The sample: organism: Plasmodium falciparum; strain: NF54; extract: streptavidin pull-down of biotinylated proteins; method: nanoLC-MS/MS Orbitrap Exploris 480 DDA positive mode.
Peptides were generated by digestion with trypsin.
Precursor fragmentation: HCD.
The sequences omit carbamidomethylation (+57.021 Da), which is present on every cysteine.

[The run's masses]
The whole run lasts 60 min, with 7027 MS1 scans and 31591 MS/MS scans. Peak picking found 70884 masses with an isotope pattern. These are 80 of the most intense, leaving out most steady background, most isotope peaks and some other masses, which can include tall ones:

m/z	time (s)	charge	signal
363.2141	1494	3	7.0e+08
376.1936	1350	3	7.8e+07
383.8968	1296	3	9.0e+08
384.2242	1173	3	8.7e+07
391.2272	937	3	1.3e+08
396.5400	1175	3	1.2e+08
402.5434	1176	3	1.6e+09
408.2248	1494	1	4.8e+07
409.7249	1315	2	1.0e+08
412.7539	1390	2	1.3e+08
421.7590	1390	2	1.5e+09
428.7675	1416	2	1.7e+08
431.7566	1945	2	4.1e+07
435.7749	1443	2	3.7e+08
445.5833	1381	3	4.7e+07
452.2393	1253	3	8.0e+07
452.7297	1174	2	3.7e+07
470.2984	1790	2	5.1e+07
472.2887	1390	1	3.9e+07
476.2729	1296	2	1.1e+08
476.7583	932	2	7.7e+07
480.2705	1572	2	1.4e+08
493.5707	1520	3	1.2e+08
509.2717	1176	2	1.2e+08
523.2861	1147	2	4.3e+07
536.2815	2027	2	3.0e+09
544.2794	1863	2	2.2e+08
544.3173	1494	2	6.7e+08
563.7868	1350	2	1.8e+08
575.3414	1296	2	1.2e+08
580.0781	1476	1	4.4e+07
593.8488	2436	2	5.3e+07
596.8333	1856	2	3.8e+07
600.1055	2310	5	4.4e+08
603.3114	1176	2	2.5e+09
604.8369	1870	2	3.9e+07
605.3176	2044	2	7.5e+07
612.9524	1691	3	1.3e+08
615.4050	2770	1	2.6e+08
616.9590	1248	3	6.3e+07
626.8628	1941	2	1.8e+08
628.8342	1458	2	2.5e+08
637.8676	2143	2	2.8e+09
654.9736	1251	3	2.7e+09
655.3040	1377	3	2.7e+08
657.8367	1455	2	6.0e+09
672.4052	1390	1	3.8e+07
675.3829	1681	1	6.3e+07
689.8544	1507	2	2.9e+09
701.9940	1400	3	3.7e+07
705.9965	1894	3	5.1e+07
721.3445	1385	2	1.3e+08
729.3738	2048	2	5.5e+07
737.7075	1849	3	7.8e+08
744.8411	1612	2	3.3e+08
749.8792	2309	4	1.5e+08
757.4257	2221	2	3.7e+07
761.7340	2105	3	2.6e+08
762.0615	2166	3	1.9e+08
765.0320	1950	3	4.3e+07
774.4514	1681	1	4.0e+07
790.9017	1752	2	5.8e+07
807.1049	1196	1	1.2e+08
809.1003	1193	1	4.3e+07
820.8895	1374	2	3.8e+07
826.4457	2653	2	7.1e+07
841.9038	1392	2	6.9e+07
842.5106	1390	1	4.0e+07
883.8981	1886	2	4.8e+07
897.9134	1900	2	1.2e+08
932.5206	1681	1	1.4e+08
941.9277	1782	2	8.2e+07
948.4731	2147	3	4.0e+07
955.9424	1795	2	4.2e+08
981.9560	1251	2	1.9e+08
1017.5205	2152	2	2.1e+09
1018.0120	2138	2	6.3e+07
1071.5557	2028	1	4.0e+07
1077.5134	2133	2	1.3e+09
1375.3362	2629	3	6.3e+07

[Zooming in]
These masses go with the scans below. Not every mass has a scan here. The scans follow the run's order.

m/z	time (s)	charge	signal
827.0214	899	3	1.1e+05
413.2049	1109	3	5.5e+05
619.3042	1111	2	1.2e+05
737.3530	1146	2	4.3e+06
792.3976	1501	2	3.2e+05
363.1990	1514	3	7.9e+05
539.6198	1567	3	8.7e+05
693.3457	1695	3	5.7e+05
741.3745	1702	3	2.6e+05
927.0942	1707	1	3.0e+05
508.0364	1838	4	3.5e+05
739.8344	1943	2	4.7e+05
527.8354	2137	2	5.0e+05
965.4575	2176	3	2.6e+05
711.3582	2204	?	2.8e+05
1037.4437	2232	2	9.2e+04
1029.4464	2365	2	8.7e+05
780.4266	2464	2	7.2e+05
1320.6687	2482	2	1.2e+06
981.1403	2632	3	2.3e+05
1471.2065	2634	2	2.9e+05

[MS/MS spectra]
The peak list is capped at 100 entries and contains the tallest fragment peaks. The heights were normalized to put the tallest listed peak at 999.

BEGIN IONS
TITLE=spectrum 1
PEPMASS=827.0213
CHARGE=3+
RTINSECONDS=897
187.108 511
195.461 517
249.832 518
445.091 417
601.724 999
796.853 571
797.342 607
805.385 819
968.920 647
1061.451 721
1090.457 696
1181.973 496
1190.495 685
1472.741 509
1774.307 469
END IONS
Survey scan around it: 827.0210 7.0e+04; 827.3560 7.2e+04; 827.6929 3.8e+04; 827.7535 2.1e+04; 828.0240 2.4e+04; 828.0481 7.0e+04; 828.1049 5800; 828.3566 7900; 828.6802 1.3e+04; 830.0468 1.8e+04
Candidates:
- VSNGGEDEVSNGGEDEVSNGREDK, probability 60%
Annotation:
mz,ion
805.385,y7+
796.853,y15++
1061.451,y20++
1190.495,y23++
187.108,b2+
1181.973,y23-NH3++

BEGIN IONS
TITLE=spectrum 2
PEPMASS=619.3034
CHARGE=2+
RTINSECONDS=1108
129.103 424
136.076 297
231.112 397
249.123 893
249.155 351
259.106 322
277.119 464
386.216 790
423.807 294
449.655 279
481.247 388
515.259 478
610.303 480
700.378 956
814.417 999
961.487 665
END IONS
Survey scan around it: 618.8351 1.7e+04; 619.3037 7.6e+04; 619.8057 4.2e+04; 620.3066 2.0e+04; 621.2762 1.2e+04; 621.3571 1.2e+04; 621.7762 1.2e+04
Candidates:
- EFFNGKEPNR, probability 99%
Annotation:
mz,ion
386.216,y3+
515.259,y4+
700.378,y6+
814.417,y7+
961.487,y8+
481.247,y8++
277.119,b2+
259.106,b2-H2O+
249.123,a2+
610.303,precursor-H2O++

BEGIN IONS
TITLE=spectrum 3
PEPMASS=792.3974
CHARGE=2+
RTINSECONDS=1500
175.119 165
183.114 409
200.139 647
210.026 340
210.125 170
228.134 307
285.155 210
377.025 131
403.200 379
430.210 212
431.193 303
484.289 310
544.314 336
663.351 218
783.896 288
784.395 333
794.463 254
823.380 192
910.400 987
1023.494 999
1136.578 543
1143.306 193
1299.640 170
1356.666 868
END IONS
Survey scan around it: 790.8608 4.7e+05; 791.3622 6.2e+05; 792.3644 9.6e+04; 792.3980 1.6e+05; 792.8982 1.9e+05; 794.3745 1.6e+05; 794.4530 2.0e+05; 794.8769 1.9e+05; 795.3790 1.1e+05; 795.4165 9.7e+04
Candidates:
- QVGYIISCTATTNR, probability 99%
Annotation:
mz,ion
175.119,y1+
663.351,y6+
823.380,y7+
910.400,y8+
1023.494,y9+
1136.578,y10+
1299.640,y11+
1356.666,y12+
228.134,b2+
285.155,b3+
210.125,b2-H2O+
430.210,b4-H2O+
431.193,b4-NH3+
200.139,a2+
783.896,precursor-NH3++
784.395,precursor-NH3++ isotope

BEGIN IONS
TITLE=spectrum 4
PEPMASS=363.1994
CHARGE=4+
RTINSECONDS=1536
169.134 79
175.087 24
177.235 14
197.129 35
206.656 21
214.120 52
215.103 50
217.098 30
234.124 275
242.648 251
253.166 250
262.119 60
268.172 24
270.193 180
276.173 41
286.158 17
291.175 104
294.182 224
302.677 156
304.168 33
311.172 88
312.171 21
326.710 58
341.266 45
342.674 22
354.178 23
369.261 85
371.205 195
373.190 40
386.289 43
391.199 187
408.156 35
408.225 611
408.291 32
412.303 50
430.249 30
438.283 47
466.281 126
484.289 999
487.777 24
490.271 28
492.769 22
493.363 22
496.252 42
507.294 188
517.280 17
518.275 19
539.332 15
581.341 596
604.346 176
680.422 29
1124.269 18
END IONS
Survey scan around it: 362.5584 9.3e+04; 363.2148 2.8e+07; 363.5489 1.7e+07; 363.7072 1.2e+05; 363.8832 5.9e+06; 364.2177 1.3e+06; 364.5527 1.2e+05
Candidates: no reliable match
Seems to contain ions of: LRVDPVNFK (3+), giving b2+ 270.193, y2+ 294.182, b3+ 369.261, y3+ 408.225, b4+ 484.289, y4+ 507.294, b5+ 581.341, y5+ 604.346

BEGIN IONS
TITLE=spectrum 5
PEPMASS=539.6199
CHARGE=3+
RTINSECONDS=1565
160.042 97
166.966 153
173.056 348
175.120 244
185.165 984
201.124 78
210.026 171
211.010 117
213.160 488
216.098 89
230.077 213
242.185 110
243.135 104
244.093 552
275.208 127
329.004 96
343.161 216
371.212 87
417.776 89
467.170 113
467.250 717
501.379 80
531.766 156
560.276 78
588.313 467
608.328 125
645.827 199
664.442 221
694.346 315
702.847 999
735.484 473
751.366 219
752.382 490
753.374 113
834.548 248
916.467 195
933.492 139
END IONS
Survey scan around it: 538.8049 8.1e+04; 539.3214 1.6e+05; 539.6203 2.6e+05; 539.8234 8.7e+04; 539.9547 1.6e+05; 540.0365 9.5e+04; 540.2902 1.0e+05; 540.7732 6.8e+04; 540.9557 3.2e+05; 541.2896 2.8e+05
Candidates:
- IVNDLEPLDNYRR, probability 99%
Annotation:
mz,ion
175.120,y1+
608.328,y4+
933.492,y7+
467.250,y7++
531.766,y8++
588.313,y9++
645.827,y10++
702.847,y11++
752.382,y12++
213.160,b2+
916.467,y7-NH3+
185.165,a2+
230.077,internal ND
243.135,internal LE
Probably mixed in: DGAVAYLLKK (2+), giving b2+ 173.056, b3+ 244.093, y2+ 275.208, b4+ 343.161, y4+ 501.379, y5+ 664.442, y7+ 834.548

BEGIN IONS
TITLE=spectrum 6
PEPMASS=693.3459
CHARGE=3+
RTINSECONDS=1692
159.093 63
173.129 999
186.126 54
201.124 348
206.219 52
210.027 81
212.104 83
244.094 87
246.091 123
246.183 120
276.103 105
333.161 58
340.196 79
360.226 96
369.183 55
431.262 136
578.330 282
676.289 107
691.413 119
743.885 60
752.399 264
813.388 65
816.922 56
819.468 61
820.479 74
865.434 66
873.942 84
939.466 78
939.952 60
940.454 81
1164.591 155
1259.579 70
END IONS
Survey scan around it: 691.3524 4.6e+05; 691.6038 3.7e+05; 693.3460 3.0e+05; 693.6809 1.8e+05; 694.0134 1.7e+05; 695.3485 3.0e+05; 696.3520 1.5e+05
Candidates:
- SLMNEPNKTDEQIFANVK, probability 99%
Annotation:
mz,ion
246.183,y2+
360.226,y3+
431.262,y4+
578.330,y5+
691.413,y6+
819.468,y7+
1164.591,y10+
752.399,y13++
816.922,y14++
873.942,y15++
939.466,y16++
201.124,b2+
1259.579,b11+
743.885,y13-NH3++
865.434,y15-NH3++
173.129,a2+
212.104,internal PN
244.094,internal NE
246.091,internal MN

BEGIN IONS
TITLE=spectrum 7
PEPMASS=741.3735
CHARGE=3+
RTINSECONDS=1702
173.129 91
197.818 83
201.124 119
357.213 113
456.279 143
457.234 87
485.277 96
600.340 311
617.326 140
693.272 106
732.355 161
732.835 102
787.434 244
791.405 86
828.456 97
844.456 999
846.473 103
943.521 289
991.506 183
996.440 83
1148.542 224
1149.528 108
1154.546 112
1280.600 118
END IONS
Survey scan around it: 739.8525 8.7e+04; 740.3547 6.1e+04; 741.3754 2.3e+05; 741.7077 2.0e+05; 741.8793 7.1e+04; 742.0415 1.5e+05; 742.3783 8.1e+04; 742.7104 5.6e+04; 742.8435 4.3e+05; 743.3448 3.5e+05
Candidates:
- VEKVPDSTYEMVGGLDQQVK, probability 90%
Annotation:
mz,ion
617.326,y5+
787.434,y7+
844.456,y8+
943.521,y9+
357.213,b3+
456.279,b4+
1148.542,b10+
485.277,y4-NH3+
201.124,a2+
693.272,internal PDSTYE

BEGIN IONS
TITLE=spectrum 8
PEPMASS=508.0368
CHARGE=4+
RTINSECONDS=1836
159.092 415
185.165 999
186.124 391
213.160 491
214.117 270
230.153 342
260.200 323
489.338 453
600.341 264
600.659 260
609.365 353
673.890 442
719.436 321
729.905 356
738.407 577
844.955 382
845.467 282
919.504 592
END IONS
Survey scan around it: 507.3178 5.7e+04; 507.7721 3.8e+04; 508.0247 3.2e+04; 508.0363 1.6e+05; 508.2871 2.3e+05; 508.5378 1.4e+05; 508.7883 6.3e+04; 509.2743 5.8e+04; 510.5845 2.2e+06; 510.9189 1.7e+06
Candidates:
- VLQNVEEGLKEATELTKK, probability 90%
Annotation:
mz,ion
489.338,y4+
719.436,y6+
919.504,y8+
609.365,y11++
673.890,y12++
738.407,y13++
844.955,y15++
213.160,b2+
185.165,a2+
186.124,internal NV-CO
214.117,internal NV
230.153,internal TK

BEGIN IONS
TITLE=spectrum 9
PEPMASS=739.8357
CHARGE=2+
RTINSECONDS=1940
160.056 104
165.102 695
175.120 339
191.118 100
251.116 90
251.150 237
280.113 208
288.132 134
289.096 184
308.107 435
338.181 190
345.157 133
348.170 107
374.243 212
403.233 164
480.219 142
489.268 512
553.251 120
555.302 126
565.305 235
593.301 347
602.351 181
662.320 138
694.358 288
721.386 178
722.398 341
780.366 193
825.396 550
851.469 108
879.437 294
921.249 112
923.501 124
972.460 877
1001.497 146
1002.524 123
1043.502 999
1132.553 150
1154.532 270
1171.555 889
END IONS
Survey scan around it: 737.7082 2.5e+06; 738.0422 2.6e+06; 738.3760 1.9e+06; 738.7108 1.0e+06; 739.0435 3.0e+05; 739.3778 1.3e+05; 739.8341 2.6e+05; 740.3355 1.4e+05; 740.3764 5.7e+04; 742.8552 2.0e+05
Candidates:
- FCQAFMNELYR, probability 99%
Annotation:
mz,ion
175.120,y1+
338.181,y2+
694.358,y5+
825.396,y6+
972.460,y7+
1043.502,y8+
1171.555,y9+
308.107,b2+
1154.532,y9-NH3+
280.113,a2+
289.096,internal CQ

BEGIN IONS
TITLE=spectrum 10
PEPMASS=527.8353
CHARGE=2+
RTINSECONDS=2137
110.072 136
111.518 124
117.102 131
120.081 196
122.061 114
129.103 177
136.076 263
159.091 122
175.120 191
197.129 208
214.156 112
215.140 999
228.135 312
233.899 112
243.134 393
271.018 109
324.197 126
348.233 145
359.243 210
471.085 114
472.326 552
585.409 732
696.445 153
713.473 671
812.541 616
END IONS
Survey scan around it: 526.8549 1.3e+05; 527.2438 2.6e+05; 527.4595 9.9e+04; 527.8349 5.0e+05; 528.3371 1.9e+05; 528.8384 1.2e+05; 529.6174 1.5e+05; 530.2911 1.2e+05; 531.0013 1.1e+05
Candidates:
- EIVQILALR, probability 99%
Annotation:
mz,ion
175.120,y1+
359.243,y3+
472.326,y4+
585.409,y5+
713.473,y6+
812.541,y7+
243.134,b2+
696.445,y6-NH3+
324.197,b3-H2O+
215.140,a2+
228.135,internal VQ

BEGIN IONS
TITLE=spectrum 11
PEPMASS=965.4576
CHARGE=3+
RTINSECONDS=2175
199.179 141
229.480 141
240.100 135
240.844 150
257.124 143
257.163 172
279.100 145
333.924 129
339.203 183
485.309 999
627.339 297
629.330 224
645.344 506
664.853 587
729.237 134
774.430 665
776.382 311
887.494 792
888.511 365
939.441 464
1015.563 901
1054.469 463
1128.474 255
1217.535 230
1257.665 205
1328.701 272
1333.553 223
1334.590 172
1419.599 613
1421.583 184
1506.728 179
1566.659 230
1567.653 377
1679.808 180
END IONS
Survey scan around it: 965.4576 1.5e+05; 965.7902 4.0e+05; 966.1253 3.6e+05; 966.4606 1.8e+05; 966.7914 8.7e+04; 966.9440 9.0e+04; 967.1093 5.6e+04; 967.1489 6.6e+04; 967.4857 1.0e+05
Candidates:
- IIREDFLQQNAFSDYDYMCPLQK, probability 99%
Annotation:
mz,ion
485.309,y4+
645.344,y5+
776.382,y6+
939.441,y7+
1054.469,y8+
1217.535,y9+
1419.599,y11+
1566.659,y12+
1334.590,y21++
627.339,b5+
774.430,b6+
887.494,b7+
1015.563,b8+
1257.665,b10+
629.330,b10++
1328.701,b11+
664.853,b11++
257.163,y2-H2O+
199.179,a2+
257.124,internal QQ
279.100,internal DY
339.203,internal PLQ
1567.653,y12+ isotope

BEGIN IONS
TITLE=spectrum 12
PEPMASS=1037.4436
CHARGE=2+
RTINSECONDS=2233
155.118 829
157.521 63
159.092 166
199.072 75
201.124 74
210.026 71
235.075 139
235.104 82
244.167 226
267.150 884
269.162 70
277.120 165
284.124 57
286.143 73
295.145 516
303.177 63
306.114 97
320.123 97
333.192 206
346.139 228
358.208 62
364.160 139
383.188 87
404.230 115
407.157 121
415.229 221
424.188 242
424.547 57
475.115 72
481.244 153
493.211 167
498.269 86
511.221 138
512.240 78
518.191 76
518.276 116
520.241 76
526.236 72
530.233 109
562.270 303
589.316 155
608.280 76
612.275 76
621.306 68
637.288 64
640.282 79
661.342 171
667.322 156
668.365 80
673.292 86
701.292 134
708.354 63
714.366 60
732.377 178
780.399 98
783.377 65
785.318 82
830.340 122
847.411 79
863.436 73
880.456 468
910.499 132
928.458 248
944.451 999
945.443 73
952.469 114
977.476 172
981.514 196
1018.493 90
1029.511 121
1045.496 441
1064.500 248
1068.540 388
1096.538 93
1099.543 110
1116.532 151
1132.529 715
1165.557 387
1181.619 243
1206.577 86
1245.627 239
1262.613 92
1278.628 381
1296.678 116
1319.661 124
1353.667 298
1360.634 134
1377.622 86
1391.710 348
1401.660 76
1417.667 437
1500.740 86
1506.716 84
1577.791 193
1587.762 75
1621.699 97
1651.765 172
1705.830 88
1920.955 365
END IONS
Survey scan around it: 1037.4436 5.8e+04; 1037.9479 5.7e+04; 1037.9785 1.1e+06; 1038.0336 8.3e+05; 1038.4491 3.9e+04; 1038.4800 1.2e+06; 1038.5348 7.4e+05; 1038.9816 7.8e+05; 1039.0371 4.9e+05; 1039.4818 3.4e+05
Candidates:
- SM[Oxidation]AFDEDYFGLEYDLSR, probability 90%
Annotation:
mz,ion
952.469,y8+
1099.543,y9+
1262.613,y10+
1377.622,y11+
1621.699,y13+
235.075,b2+
306.114,b3+
358.208,y3-NH3+

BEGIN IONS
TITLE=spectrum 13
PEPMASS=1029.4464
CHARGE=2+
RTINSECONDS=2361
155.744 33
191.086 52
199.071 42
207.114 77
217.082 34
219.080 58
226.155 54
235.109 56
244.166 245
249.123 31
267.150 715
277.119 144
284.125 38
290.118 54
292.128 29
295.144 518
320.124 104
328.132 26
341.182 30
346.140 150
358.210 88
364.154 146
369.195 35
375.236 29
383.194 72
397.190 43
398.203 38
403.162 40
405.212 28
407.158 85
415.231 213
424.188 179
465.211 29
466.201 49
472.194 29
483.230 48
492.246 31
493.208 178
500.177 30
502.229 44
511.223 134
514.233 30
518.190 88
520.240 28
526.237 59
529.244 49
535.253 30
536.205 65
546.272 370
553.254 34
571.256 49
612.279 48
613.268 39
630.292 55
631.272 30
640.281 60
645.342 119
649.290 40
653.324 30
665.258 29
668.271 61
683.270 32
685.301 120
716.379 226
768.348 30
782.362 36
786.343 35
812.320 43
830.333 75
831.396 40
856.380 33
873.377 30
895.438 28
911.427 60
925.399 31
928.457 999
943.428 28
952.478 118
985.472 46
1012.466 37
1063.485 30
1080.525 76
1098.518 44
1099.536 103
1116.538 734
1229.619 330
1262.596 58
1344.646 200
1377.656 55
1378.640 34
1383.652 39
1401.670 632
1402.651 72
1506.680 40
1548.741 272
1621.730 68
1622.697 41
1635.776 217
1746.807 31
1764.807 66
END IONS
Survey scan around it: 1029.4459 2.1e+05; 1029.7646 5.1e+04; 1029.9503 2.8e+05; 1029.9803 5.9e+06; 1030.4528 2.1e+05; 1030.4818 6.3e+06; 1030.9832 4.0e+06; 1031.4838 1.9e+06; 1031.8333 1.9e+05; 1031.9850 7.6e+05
Against scan 12, the neutral mass is about 15.99 Da lighter. Recurring here: that scan's y8+, y9+, y10+ and y13+. Moved by the same mass: scan 12's b2+ to 219.080, b3+ to 290.118.
Candidates:
- SMAFDEDYFGLEYDLSR, probability 90%
Annotation:
mz,ion
375.236,y3+
653.324,y5+
782.362,y6+
895.438,y7+
952.478,y8+
1099.536,y9+
1262.596,y10+
1377.656,y11+
1506.680,y12+
1621.730,y13+
219.080,b2+
290.118,b3+
358.210,y3-NH3+
191.086,a2+

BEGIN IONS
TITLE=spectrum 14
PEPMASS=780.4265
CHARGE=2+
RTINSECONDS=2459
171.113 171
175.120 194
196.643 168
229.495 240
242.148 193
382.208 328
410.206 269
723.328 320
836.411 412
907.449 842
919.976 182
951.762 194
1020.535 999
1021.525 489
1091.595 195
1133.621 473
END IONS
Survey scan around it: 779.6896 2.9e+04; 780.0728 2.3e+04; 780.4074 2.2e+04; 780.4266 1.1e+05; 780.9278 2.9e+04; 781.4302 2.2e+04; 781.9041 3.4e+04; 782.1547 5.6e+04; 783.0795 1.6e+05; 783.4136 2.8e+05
Candidates:
- LGANAILAISMAVCR, probability 99%
Annotation:
mz,ion
175.120,y1+
723.328,y6+
836.411,y7+
907.449,y8+
1020.535,y9+
1133.621,y10+
171.113,b2+
242.148,b3+
410.206,b5-NH3+

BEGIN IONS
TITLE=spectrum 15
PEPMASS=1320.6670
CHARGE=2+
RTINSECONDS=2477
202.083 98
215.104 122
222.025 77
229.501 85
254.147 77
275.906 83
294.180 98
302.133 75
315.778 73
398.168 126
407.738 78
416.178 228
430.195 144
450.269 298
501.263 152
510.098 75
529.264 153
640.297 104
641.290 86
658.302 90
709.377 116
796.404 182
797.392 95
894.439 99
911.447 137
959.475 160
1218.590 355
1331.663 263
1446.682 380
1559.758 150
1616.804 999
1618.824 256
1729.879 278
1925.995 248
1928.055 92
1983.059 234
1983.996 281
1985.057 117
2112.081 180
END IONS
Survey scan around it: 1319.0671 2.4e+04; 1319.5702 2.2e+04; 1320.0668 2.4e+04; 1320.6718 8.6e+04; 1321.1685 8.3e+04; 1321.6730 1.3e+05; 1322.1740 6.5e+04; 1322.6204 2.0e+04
Candidates:
- VDSNIEGPVIGIDLGTTYSCVGVFK, probability 99%
Annotation:
mz,ion
294.180,y2+
450.269,y4+
709.377,y6+
796.404,y7+
959.475,y8+
1218.590,y11+
1331.663,y12+
1446.682,y13+
1559.758,y14+
1616.804,y15+
1729.879,y16+
1925.995,y18+
1983.059,y19+
2112.081,y20+
215.104,b2+
302.133,b3+
416.178,b4+
529.264,b5+
658.302,b6+
911.447,b9+
398.168,b4-H2O+
640.297,b6-H2O+
641.290,b6-NH3+
202.083,internal SN
430.195,internal DSNI

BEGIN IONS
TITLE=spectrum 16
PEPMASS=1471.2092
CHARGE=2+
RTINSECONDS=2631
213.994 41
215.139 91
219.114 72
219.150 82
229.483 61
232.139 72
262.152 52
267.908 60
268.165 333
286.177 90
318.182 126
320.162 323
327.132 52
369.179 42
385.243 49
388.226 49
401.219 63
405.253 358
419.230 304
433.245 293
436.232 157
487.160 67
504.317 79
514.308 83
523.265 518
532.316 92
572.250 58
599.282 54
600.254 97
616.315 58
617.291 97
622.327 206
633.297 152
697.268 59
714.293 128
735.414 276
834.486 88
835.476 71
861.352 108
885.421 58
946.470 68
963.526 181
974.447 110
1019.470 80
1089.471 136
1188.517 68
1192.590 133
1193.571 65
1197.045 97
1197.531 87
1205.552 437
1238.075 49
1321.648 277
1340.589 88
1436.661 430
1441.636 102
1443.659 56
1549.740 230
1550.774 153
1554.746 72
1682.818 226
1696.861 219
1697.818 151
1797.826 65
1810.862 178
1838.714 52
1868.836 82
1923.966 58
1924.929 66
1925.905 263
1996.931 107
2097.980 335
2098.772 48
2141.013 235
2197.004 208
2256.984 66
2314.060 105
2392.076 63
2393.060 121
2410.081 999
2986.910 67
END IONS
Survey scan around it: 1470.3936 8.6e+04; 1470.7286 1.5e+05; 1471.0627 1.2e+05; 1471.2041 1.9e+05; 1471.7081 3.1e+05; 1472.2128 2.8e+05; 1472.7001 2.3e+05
Candidates:
- ITAFVPGDGCLNFIDENDEVLVSGFGR, probability 99%
Annotation:
mz,ion
232.139,y2+
436.232,y4+
523.265,y5+
622.327,y6+
735.414,y7+
834.486,y8+
963.526,y9+
1192.590,y11+
1321.648,y12+
1436.661,y13+
1549.740,y14+
1810.862,y16+
1923.966,y17+
2141.013,y19+
2410.081,y22+
1205.552,y22++
215.139,b2+
286.177,b3+
433.245,b4+
532.316,b5+
2392.076,y22-H2O+
2393.060,y22-NH3+
1197.045,y22-NH3++
268.165,b3-H2O+
514.308,b5-H2O+
405.253,a4+
504.317,a5+
219.114,internal AF
318.182,internal AFV
320.162,internal TAF
327.132,internal PGDG
369.179,internal VPGD
401.219,internal FVPG
419.230,internal TAFV
487.160,internal PGDGC

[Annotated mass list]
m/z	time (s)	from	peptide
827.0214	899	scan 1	VSNGGEDEVSNGGEDEVSNGREDK (uncertain)
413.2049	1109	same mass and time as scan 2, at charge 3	EFFNGKEPNR
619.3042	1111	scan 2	EFFNGKEPNR
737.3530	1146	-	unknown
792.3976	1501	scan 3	QVGYIISCTATTNR
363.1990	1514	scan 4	unknown
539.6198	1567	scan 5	IVNDLEPLDNYRR
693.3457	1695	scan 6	SLMNEPNKTDEQIFANVK
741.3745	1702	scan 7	VEKVPDSTYEMVGGLDQQVK
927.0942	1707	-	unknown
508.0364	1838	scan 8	VLQNVEEGLKEATELTKK
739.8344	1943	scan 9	FCQAFMNELYR
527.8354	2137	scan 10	EIVQILALR
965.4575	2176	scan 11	IIREDFLQQNAFSDYDYMCPLQK
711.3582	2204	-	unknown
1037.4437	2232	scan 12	SM[Oxidation]AFDEDYFGLEYDLSR
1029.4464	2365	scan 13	SMAFDEDYFGLEYDLSR
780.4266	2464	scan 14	LGANAILAISMAVCR
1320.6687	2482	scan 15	VDSNIEGPVIGIDLGTTYSCVGVFK
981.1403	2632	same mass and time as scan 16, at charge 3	ITAFVPGDGCLNFIDENDEVLVSGFGR
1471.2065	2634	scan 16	ITAFVPGDGCLNFIDENDEVLVSGFGR